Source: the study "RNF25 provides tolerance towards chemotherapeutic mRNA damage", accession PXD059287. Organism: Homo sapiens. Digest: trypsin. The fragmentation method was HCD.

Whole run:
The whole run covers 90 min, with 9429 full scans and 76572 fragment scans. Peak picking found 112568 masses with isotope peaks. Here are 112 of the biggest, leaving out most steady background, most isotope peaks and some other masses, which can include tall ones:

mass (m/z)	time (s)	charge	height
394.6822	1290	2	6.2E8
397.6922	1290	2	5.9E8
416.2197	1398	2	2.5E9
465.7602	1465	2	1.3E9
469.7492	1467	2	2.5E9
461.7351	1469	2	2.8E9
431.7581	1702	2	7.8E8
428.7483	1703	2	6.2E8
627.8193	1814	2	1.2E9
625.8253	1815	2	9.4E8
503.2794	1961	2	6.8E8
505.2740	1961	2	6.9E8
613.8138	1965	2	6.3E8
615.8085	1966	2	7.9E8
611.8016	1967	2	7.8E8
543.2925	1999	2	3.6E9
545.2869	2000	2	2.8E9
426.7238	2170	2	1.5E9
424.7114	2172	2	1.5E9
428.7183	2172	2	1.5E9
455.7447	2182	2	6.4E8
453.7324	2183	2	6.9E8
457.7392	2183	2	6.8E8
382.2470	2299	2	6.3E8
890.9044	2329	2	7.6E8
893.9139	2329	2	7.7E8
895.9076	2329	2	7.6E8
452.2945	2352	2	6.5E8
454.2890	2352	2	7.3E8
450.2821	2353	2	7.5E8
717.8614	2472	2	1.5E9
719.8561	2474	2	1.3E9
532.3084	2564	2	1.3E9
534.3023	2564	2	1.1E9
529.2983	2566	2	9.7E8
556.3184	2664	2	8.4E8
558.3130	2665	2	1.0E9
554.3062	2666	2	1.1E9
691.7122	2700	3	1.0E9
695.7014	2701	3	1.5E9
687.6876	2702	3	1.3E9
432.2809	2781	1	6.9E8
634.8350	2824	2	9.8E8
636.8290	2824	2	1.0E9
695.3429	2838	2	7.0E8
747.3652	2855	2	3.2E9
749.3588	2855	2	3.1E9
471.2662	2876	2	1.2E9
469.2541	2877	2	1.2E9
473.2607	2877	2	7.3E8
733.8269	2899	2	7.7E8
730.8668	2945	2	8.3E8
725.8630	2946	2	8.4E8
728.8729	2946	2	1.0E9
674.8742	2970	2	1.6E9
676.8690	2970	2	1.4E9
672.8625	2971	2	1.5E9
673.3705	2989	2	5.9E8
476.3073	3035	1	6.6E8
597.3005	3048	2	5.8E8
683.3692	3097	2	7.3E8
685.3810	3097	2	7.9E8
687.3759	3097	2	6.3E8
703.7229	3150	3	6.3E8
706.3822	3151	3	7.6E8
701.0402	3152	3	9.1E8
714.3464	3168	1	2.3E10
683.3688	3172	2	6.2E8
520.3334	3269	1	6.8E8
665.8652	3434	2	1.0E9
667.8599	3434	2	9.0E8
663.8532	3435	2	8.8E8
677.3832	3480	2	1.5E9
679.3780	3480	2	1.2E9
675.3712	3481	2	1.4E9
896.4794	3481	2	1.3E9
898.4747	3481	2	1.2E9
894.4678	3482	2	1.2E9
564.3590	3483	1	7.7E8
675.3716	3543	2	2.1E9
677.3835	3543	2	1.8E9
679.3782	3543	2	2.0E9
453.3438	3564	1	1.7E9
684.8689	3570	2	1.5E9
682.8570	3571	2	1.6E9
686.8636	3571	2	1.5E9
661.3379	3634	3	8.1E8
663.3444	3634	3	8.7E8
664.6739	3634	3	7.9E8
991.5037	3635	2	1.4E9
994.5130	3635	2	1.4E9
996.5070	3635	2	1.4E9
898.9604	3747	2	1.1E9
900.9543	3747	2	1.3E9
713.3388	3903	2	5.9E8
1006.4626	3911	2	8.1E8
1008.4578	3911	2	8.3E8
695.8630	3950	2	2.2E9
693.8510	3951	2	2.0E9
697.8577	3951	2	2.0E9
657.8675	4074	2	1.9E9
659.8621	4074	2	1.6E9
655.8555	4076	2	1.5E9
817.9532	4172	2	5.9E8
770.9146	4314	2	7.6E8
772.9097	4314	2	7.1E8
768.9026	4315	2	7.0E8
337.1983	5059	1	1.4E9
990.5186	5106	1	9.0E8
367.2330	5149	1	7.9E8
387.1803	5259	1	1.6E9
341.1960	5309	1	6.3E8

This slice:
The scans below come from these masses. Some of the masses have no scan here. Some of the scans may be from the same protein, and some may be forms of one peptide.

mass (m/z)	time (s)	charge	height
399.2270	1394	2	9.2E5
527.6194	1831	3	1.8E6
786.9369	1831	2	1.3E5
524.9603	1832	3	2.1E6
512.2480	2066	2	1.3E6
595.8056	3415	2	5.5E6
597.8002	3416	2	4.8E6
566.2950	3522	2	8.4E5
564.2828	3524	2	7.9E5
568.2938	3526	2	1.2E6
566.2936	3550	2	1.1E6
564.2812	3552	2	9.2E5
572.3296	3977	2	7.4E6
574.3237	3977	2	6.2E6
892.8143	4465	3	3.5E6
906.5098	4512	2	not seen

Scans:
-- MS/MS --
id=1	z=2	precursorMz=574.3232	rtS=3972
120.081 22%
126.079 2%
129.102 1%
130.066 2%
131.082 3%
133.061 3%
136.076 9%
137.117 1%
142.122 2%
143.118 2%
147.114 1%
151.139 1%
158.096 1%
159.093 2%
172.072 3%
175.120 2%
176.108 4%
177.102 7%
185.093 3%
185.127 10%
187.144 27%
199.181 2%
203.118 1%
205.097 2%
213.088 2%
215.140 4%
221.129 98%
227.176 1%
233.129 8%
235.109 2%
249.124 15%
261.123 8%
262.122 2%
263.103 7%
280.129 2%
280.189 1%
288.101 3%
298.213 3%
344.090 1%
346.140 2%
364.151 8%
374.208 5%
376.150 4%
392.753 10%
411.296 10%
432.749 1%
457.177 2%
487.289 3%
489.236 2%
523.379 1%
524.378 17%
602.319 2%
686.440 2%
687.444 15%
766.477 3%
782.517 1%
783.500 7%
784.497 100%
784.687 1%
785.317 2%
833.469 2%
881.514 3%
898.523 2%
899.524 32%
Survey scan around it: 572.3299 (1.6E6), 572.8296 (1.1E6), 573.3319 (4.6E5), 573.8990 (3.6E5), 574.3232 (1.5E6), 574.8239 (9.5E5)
Matched peaks: 185.127 y(1) +R[Label:13C(6)15N(4)], 298.213 y(2) +I, 411.296 y(3) +I, 524.378 y(4) +I, 687.444 y(5) +Y, 784.497 y(6) +P, 392.753 y(6)^2, 899.524 y(7) +D, 249.124 b(2) +TF, 364.151 b(3) +D, 881.514 y(7)-H2O, 346.140 b(3)-H2O, 221.129 a(2), 185.093 int(DP-CO), 199.181 int(II-CO), 213.088 int(DP), 227.176 int(II), 233.129 int(PY-CO), 235.109 int(FD-CO), 261.123 int(PY), 263.103 int(FD), 374.208 int(PYI), 376.150 int(DPY), 487.289 int(PYII), 489.236 int(DPYI), 120.081 imm F, 136.076 imm Y
Suggested sequence: TFDPYIIIR[Label:13C(6)15N(4)]
Reliability: 99%

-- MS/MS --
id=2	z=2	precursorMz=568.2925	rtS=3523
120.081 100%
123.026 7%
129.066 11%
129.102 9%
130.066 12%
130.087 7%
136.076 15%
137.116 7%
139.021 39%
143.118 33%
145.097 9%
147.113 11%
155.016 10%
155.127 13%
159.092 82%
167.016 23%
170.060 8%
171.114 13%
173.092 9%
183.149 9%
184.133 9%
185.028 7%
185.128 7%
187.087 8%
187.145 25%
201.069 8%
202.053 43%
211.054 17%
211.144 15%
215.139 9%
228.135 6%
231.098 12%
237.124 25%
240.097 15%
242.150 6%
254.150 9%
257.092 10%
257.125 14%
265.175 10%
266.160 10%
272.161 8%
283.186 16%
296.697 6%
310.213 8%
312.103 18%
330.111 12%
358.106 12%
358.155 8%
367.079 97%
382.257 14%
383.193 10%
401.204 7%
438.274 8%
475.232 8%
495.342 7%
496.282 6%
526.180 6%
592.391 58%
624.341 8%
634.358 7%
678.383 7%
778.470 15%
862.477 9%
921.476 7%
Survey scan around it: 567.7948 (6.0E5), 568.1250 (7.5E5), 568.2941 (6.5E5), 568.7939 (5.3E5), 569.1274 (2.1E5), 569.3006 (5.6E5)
Matched peaks: 155.127 y(1) +K[+8.0142], 283.186 y(2) +Q, 382.257 y(3) +V, 495.342 y(4) +L, 592.391 y(5) +P, 296.697 y(5)^2, 778.470 y(6) +W, 358.106 b(2) +EC[+125.0477], 137.116 y(1)-H2O, 265.175 y(2)-H2O, 266.160 y(2)-NH3, 526.180 b(3)-H2O, 330.111 a(2), 310.213 int(PLV), 438.274 int(PLVQ), 159.092 imm W
Suggested sequence: EC[+125.0477]WPLVQK[+8.0142]
Reliability: 90%

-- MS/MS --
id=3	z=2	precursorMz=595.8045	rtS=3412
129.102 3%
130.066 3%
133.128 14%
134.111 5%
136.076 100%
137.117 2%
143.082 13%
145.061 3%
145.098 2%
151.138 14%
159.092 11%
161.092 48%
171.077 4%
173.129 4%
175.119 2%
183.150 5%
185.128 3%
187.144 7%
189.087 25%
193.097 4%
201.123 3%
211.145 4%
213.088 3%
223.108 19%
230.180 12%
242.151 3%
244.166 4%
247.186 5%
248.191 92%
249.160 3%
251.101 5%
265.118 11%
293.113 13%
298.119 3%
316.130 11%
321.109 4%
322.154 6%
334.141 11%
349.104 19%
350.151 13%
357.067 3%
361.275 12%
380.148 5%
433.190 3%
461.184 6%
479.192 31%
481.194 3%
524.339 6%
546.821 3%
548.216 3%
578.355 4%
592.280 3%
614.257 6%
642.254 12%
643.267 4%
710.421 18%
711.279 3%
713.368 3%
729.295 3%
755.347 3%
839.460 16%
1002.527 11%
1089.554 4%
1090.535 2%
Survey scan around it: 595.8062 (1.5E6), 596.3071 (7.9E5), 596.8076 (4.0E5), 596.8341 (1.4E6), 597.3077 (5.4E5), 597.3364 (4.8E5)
Matched peaks: 151.138 y(1) +K[Label:2H(4)], 248.191 y(2) +P, 361.275 y(3) +I, 524.339 y(4) +Y, 710.421 y(5) +W, 839.460 y(6) +E, 1002.527 y(7) +Y, 1089.554 y(8) +S, 189.087 b(2) +TS, 481.194 b(4) +YE, 133.128 y(1)-H2O, 134.111 y(1)-NH3, 230.180 y(2)-H2O, 171.077 b(2)-H2O, 334.141 b(3)-H2O, 161.092 a(2), 183.150 int(IP-CO), 211.145 int(IP), 223.108 int(SY-CO), 251.101 int(SY), 265.118 int(YE-CO), 293.113 int(YE), 298.119 int(EW-H2O), 316.130 int(EW), 322.154 int(WY-CO), 350.151 int(WY), 380.148 int(SYE), 461.184 int(YEW-H2O), 479.192 int(YEW), 592.280 int(EWYI), 642.254 int(YEWY), 136.076 imm Y, 159.092 imm W
Suggested sequence: TSYEWYIPK[Label:2H(4)]
Reliability: 99%

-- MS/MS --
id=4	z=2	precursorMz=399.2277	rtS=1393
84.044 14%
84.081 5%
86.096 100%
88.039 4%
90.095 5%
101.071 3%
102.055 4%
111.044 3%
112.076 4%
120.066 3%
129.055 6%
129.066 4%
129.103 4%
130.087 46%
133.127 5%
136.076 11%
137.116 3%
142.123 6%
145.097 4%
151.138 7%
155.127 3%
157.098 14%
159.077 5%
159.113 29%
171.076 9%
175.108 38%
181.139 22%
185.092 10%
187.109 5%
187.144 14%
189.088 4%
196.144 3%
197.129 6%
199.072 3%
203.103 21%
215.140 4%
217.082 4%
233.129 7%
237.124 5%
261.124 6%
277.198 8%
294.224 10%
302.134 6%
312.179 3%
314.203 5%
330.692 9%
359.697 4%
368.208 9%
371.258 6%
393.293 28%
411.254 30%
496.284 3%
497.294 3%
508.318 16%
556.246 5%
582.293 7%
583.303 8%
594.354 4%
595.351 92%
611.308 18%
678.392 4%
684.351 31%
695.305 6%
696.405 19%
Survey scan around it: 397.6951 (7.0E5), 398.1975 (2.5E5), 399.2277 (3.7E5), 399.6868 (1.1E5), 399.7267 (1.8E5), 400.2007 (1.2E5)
Matched peaks: 181.139 y(1) +R[Label:13C(6)], 294.224 y(2) +L, 393.293 y(3) +V, 508.318 y(4) +D, 595.351 y(5) +S, 696.405 y(6) +T, 203.103 b(2) +TT, 277.198 y(2)-NH3, 678.392 y(6)-H2O, 185.092 b(2)-H2O, 175.108 a(2), 171.076 int(TS-H2O), 189.088 int(TS), 302.134 int(SDV), 86.096 imm L/I, 88.039 imm D
Suggested sequence: TTSDVLR[Label:13C(6)]
Reliability: 99%

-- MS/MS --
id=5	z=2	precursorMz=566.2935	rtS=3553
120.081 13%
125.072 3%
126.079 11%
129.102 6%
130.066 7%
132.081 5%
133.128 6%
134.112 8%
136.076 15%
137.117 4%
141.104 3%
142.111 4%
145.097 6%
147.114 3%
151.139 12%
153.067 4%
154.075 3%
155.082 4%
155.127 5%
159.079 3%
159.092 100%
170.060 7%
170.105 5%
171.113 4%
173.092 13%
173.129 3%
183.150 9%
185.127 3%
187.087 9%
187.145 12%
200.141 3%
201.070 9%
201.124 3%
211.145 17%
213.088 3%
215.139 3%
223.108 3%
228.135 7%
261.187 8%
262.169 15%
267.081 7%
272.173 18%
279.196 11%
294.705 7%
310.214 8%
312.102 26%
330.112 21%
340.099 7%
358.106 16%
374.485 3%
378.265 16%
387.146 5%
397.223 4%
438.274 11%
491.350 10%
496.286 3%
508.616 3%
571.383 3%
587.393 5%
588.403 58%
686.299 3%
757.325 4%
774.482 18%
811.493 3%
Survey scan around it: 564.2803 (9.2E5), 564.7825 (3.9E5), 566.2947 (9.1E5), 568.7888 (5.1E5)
Against scan 2, this peptide measures about 4.00 Da lighter. Recurring here: scan 2's b(2). Moved by the same mass, divided by the ion's charge: scan 2's y(2) to 279.196, y(3) to 378.265, y(4) to 491.350, y(5) to 588.403, y(5)^2 to 294.705.
Matched peaks: 151.139 y(1) +K[+4.0251], 279.196 y(2) +Q, 378.265 y(3) +V, 491.350 y(4) +L, 588.403 y(5) +P, 294.705 y(5)^2, 774.482 y(6) +W, 358.106 b(2) +EC[+125.0477], 133.128 y(1)-H2O, 134.112 y(1)-NH3, 261.187 y(2)-H2O, 262.169 y(2)-NH3, 340.099 b(2)-H2O, 330.112 a(2), 183.150 int(PL-CO), 200.141 int(VQ-CO), 211.145 int(PL), 228.135 int(VQ), 310.214 int(PLV), 397.223 int(WPL), 438.274 int(PLVQ), 159.092 imm W
Suggested sequence: EC[+125.0477]WPLVQK[+4.0251]
Reliability: 90%

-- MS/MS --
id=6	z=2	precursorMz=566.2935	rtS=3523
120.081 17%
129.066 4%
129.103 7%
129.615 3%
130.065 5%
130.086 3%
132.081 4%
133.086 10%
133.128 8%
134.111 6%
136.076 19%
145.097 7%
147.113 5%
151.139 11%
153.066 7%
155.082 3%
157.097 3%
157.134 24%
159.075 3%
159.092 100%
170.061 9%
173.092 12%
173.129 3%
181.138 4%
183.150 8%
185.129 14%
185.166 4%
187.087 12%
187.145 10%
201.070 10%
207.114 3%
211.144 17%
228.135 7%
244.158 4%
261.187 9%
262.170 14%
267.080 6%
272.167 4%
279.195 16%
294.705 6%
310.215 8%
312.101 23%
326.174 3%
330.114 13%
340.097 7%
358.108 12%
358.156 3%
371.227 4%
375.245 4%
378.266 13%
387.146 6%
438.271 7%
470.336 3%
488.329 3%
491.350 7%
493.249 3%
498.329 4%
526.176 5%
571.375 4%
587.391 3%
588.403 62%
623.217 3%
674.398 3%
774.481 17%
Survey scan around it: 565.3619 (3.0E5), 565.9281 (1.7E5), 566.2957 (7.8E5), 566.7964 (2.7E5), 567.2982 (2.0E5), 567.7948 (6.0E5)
The same precursor as scan 5 and at about the same time. The peaks in common include scan 5's b(2), y(1), y(2), y(3), y(4), y(5), y(5)^2 and y(6).
Matched peaks: 151.139 y(1) +K[+4.0251], 279.195 y(2) +Q, 378.266 y(3) +V, 491.350 y(4) +L, 588.403 y(5) +P, 294.705 y(5)^2, 774.481 y(6) +W, 358.108 b(2) +EC[+125.0477], 133.128 y(1)-H2O, 134.111 y(1)-NH3, 261.187 y(2)-H2O, 262.170 y(2)-NH3, 571.375 y(5)-NH3, 340.097 b(2)-H2O, 526.176 b(3)-H2O, 330.114 a(2), 183.150 int(PL-CO), 211.144 int(PL), 228.135 int(VQ), 310.215 int(PLV), 438.271 int(PLVQ), 159.092 imm W
Suggested sequence: EC[+125.0477]WPLVQK[+4.0251]
Reliability: 90%

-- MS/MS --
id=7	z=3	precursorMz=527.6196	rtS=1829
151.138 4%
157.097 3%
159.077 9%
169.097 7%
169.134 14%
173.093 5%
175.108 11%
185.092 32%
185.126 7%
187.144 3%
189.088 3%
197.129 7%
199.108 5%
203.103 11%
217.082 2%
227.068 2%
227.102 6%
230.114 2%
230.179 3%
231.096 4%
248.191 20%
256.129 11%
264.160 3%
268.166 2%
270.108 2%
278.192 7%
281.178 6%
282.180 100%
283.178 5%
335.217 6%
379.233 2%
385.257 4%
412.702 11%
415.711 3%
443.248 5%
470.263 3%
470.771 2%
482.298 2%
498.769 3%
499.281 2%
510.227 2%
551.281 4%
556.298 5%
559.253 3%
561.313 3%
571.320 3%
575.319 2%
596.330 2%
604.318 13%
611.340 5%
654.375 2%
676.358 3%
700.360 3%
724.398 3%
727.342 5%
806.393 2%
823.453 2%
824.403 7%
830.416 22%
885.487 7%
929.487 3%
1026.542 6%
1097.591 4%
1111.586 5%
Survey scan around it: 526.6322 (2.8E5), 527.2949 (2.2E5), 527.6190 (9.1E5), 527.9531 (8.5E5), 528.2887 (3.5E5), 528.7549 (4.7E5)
Matched peaks: 185.126 y(1) +R[Label:13C(6)15N(4)], 282.180 y(2) +P, 199.108 y(3)^2 +D, 551.281 y(5) +PG, 885.487 y(8) +PTK[Label:13C(6)15N(2)], 443.248 y(8)^2, 1111.586 y(10) +PE, 556.298 y(10)^2, 203.103 b(2) +TT, 470.263 b(5) +APV, 498.769 y(9)-H2O^2, 185.092 b(2)-H2O, 256.129 b(3)-H2O, 175.108 a(2), 169.097 int(AP), 169.134 int(PV-CO), 173.093 int(TA), 197.129 int(PV), 227.102 int(PE), 268.166 int(APV), 270.108 int(PGD), 335.217 int(PTK[Label:13C(6)15N(2)]), 561.313 int(PEPTK[Label:13C(6)15N(2)]), 604.318 int(PTK[Label:13C(6)15N(2)]PGD)
Suggested sequence: TTAPVPEPTK[Label:13C(6)15N(2)]PGDPR[Label:13C(6)15N(4)]
Reliability: 99%

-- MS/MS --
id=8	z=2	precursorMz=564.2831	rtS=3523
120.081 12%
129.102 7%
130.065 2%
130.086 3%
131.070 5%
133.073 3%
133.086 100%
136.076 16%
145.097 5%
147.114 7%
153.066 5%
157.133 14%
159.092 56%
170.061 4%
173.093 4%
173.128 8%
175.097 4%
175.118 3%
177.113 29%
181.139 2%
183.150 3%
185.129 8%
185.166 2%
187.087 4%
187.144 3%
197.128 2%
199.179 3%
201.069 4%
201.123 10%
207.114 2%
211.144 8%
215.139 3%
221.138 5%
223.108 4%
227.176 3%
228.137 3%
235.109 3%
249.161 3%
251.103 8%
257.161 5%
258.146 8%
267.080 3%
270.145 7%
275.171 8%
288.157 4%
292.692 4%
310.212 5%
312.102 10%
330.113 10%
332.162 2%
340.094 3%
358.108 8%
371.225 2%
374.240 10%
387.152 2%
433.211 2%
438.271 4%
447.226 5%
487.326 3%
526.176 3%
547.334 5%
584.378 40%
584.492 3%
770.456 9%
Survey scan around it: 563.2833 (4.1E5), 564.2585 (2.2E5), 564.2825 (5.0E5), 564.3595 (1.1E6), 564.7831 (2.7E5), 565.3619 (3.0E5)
Relative to scan 5, this peptide measures about 4.02 Da lighter. Shared peaks include that scan's b(2). Shifted by that mass: that scan's y(1) to 147.114, y(2) to 275.171, y(3) to 374.240, y(4) to 487.326, y(5) to 584.378.
Matched peaks: 147.114 y(1) +K, 275.171 y(2) +Q, 374.240 y(3) +V, 487.326 y(4) +L, 584.378 y(5) +P, 292.692 y(5)^2, 770.456 y(6) +W, 358.108 b(2) +EC[+125.0477], 129.102 y(1)-H2O, 130.086 y(1)-NH3, 257.161 y(2)-H2O, 258.146 y(2)-NH3, 340.094 b(2)-H2O, 526.176 b(3)-H2O, 330.113 a(2), 310.212 int(PLV), 438.271 int(PLVQ), 159.092 imm W
Suggested sequence: EC[+125.0477]WPLVQK
Reliability: 90%

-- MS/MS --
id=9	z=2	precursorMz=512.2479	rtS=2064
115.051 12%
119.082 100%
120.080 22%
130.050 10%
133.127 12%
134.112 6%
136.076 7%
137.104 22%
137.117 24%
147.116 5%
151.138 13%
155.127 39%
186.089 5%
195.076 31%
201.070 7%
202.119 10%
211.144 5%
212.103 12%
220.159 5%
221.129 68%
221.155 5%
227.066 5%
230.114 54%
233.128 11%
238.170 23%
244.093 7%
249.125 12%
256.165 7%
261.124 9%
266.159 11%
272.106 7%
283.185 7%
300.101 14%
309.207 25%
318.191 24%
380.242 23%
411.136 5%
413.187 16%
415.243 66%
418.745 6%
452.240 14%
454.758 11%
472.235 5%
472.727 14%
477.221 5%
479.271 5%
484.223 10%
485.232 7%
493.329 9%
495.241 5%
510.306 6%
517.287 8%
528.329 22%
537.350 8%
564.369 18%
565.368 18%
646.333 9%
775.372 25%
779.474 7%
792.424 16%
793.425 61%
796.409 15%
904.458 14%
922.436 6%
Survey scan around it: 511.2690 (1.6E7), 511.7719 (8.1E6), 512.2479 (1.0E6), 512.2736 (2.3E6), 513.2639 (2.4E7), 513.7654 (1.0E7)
Matched peaks: 155.127 y(1) +K[Label:13C(6)15N(2)], 283.185 y(2) +Q, 517.287 y(4) +SF, 646.333 y(5) +E, 775.372 y(6) +E, 922.436 y(7) +F, 249.125 b(2) +TF, 137.117 y(1)-H2O, 266.159 y(2)-NH3, 221.129 a(2), 120.080 imm F
Suggested sequence: TFEESFQK[Label:13C(6)15N(2)]
Reliability: 90%

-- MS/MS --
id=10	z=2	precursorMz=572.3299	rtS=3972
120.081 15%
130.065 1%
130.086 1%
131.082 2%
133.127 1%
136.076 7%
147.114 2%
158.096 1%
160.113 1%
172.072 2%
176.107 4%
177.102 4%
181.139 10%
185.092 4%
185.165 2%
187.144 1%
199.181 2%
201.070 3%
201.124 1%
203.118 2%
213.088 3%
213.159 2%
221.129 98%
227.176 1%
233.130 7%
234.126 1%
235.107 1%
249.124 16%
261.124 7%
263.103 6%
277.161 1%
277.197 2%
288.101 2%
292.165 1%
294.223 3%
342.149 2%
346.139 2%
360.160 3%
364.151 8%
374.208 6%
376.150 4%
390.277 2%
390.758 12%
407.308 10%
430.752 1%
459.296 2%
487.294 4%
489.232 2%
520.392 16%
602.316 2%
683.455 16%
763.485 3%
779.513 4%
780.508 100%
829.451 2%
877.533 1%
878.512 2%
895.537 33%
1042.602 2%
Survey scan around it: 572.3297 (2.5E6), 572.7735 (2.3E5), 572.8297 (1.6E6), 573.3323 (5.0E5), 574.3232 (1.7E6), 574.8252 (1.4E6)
Against scan 1, the neutral mass is about 3.99 Da lighter. Shared peaks include that scan's b(2) and b(3). Shifted by that mass: that scan's y(1) to 181.139, y(2) to 294.223, y(3) to 407.308, y(4) to 520.392, y(5) to 683.455.
Matched peaks: 181.139 y(1) +R[Label:13C(6)], 294.223 y(2) +I, 407.308 y(3) +I, 520.392 y(4) +I, 683.455 y(5) +Y, 780.508 y(6) +P, 390.758 y(6)^2, 895.537 y(7) +D, 1042.602 y(8) +F, 249.124 b(2) +TF, 364.151 b(3) +D, 277.197 y(2)-NH3, 390.277 y(3)-NH3, 763.485 y(6)-NH3, 877.533 y(7)-H2O, 878.512 y(7)-NH3, 346.139 b(3)-H2O, 221.129 a(2), 185.092 int(DP-CO), 199.181 int(II-CO), 213.088 int(DP), 227.176 int(II), 233.130 int(PY-CO), 235.107 int(FD-CO), 261.124 int(PY), 263.103 int(FD), 374.208 int(PYI), 376.150 int(DPY), 487.294 int(PYII), 489.232 int(DPYI), 120.081 imm F, 136.076 imm Y
Suggested sequence: TFDPYIIIR[Label:13C(6)]
Reliability: 99%

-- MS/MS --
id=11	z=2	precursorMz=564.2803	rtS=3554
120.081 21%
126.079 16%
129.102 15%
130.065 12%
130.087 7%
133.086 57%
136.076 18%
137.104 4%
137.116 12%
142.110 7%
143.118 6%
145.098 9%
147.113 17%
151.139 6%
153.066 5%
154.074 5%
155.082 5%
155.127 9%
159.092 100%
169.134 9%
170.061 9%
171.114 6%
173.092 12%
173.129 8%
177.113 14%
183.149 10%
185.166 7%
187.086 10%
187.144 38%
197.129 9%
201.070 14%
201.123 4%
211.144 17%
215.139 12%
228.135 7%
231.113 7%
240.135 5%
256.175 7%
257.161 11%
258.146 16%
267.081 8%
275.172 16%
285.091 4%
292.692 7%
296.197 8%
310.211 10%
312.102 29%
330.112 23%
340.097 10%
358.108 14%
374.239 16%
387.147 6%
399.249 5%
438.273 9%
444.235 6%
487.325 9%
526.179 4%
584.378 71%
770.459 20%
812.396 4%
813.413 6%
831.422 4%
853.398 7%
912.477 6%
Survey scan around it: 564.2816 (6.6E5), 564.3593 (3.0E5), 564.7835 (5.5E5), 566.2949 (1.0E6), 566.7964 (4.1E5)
The same precursor as scan 8. Recurring here: scan 8's b(2), y(1), y(2), y(3), y(4), y(5), y(5)^2 and y(6).
Matched peaks: 147.113 y(1) +K, 275.172 y(2) +Q, 374.239 y(3) +V, 487.325 y(4) +L, 584.378 y(5) +P, 292.692 y(5)^2, 770.459 y(6) +W, 358.108 b(2) +EC[+125.0477], 853.398 b(6), 129.102 y(1)-H2O, 130.087 y(1)-NH3, 257.161 y(2)-H2O, 258.146 y(2)-NH3, 340.097 b(2)-H2O, 526.179 b(3)-H2O, 330.112 a(2), 310.211 int(PLV), 438.273 int(PLVQ), 159.092 imm W
Suggested sequence: EC[+125.0477]WPLVQK
Reliability: 90%

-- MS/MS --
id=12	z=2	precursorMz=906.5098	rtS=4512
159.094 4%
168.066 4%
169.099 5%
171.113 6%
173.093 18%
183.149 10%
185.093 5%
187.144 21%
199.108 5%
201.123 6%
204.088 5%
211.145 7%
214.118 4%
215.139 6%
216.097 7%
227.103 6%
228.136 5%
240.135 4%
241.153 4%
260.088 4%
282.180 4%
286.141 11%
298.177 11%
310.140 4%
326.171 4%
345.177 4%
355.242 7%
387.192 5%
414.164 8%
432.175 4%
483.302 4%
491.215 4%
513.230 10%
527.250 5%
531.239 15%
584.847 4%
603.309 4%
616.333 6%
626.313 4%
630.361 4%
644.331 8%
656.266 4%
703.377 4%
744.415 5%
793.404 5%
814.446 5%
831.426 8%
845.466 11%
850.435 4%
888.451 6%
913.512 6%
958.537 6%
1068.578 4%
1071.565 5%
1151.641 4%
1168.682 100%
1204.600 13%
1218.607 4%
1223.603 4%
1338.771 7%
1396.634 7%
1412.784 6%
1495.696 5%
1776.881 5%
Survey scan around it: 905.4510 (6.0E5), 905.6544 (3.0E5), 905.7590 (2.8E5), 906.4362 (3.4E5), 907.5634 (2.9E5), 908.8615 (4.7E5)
Matched peaks: 355.242 y(3) +VTK[Label:13C(6)15N(2)], 483.302 y(4) +Q, 630.361 y(5) +F, 744.415 y(6) +N, 845.466 y(7) +T, 958.537 y(8) +L, 1168.682 y(10) +PL, 584.847 y(10)^2, 1338.771 y(12) +GI, 173.093 b(2) +TA, 387.192 b(4) +VD, 531.239 b(6) +SG, 644.331 b(7) +I, 1068.578 b(11), 1151.641 y(10)-NH3, 513.230 b(6)-H2O, 626.313 b(7)-H2O, 616.333 a(7), 171.113 int(AV), 183.149 int(IP-CO), 187.144 int(LT-CO), 201.123 int(VT), 211.145 int(IP), 215.139 int(LT), 216.097 int(TN), 228.136 int(QV), 260.088 int(DSG), 286.141 int(AVD)
Suggested sequence: TAVDSGIPLLTNFQVTK[Label:13C(6)15N(2)]
Reliability: 99%

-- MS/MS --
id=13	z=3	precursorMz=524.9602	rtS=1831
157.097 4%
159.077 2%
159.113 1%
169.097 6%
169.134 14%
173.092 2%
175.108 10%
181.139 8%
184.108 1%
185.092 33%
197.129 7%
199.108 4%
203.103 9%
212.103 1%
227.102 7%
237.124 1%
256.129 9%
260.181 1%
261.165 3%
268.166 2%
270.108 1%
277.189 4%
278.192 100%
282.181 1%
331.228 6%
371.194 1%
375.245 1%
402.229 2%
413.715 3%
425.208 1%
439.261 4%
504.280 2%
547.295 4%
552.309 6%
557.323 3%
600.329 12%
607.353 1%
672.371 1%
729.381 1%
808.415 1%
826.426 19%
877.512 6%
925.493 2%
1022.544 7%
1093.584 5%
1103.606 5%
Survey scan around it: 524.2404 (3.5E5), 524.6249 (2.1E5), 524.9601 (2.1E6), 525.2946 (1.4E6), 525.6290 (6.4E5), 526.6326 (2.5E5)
Relative to scan 7, this peptide measures about 7.98 Da lighter. The peaks in common include that scan's b(2). Moved by the same mass, divided by the ion's charge: scan 7's y(8) to 877.512, y(8)^2 to 439.261, y(10) to 1103.606, y(10)^2 to 552.309.
Matched peaks: 181.139 y(1) +R[Label:13C(6)], 278.192 y(2) +P, 547.295 y(5) +PGD, 877.512 y(8) +PTK[Label:2H(4)], 439.261 y(8)^2, 1103.606 y(10) +PE, 552.309 y(10)^2, 203.103 b(2) +TT, 371.194 b(4) +AP, 260.181 y(2)-H2O, 261.165 y(2)-NH3, 185.092 b(2)-H2O, 256.129 b(3)-H2O, 175.108 a(2), 169.097 int(AP), 169.134 int(PV-CO), 173.092 int(TA), 197.129 int(PV), 199.108 int(PT), 227.102 int(PE), 268.166 int(APV), 270.108 int(PGD), 331.228 int(PTK[Label:2H(4)]), 402.229 int(K[Label:2H(4)]PGD), 557.323 int(PEPTK[Label:2H(4)]), 600.329 int(PTK[Label:2H(4)]PGD)
Suggested sequence: TTAPVPEPTK[Label:2H(4)]PGDPR[Label:13C(6)]
Reliability: 99%

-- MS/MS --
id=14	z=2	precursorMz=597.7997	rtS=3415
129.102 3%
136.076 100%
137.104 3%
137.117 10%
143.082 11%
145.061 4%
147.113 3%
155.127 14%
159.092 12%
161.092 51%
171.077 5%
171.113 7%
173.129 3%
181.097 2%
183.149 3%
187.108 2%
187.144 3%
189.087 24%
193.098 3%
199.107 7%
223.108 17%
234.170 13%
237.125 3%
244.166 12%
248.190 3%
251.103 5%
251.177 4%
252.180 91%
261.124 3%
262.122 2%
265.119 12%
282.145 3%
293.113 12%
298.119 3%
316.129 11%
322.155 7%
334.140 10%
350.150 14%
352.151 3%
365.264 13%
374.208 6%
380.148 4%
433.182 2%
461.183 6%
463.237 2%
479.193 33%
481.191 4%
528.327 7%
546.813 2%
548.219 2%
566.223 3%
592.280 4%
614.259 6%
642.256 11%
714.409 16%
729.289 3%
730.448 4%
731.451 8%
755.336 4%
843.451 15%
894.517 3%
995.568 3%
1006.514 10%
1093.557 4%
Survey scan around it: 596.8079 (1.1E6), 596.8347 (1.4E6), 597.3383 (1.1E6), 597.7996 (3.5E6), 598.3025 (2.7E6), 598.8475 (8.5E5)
Relative to scan 3, this peptide measures about 3.99 Da heavier. The peaks in common include scan 3's b(2) and b(4). Shifted by that mass: scan 3's y(1) to 155.127, y(2) to 252.180, y(3) to 365.264, y(4) to 528.327, y(5) to 714.409.
Matched peaks: 155.127 y(1) +K[Label:13C(6)15N(2)], 252.180 y(2) +P, 365.264 y(3) +I, 528.327 y(4) +Y, 714.409 y(5) +W, 843.451 y(6) +E, 1006.514 y(7) +Y, 189.087 b(2) +TS, 352.151 b(3) +Y, 481.191 b(4) +E, 137.117 y(1)-H2O, 234.170 y(2)-H2O, 171.077 b(2)-H2O, 334.140 b(3)-H2O, 161.092 a(2), 223.108 int(SY-CO), 251.103 int(SY), 265.119 int(YE-CO), 293.113 int(YE), 298.119 int(EW-H2O), 316.129 int(EW), 322.155 int(WY-CO), 350.150 int(WY), 374.208 int(YIP), 380.148 int(SYE), 461.183 int(YEW-H2O), 463.237 int(WYI), 479.193 int(YEW), 566.223 int(SYEW), 592.280 int(EWYI), 642.256 int(YEWY), 136.076 imm Y, 159.092 imm W
Suggested sequence: TSYEWYIPK[Label:13C(6)15N(2)]
Reliability: 99%

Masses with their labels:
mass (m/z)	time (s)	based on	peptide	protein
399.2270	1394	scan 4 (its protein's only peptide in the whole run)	TTSDVLR[Label:13C(6)]	MED13L (rests on one peptide)
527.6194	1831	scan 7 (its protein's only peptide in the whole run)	TTAPVPEPTK[Label:13C(6)15N(2)]PGDPR[Label:13C(6)15N(4)]	ZC3H18 (rests on one peptide)
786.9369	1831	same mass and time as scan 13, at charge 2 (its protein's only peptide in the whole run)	TTAPVPEPTK[Label:2H(4)]PGDPR[Label:13C(6)]	ZC3H18 (rests on one peptide)
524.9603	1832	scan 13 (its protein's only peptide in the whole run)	TTAPVPEPTK[Label:2H(4)]PGDPR[Label:13C(6)]	ZC3H18 (rests on one peptide)
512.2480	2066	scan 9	TFEESFQK[Label:13C(6)15N(2)]	CPS1
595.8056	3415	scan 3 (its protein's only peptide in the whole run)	TSYEWYIPK[Label:2H(4)]	TRAPPC11 (rests on one peptide)
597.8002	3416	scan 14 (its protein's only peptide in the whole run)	TSYEWYIPK[Label:13C(6)15N(2)]	TRAPPC11 (rests on one peptide)
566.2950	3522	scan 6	EC[+125.0477]WPLVQK[+4.0251]	KRR1
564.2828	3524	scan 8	EC[+125.0477]WPLVQK	KRR1
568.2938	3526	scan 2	EC[+125.0477]WPLVQK[+8.0142]	KRR1
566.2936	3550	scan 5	EC[+125.0477]WPLVQK[+4.0251]	KRR1
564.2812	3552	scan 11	EC[+125.0477]WPLVQK	KRR1
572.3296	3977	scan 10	TFDPYIIIR[Label:13C(6)]	KRR1
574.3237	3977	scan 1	TFDPYIIIR[Label:13C(6)15N(4)]	KRR1
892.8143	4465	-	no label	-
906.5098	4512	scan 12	TAVDSGIPLLTNFQVTK[Label:13C(6)15N(2)]	CPS1

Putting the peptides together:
- Scans 1, 2, 5, 6, 8, 10 and 11: 2 peptides of KRR1 small subunit processome component homolog (KRR1, Q13601). These scans cover residues 74-81 and 107-115 of its 381 residues.
- Scans 9 and 12: 2 peptides of Carbamoyl-phosphate synthase [ammonia], mitochondrial (CPS1, P31327). These scans cover residues 804-811 and 1455-1471 of its 1500 residues.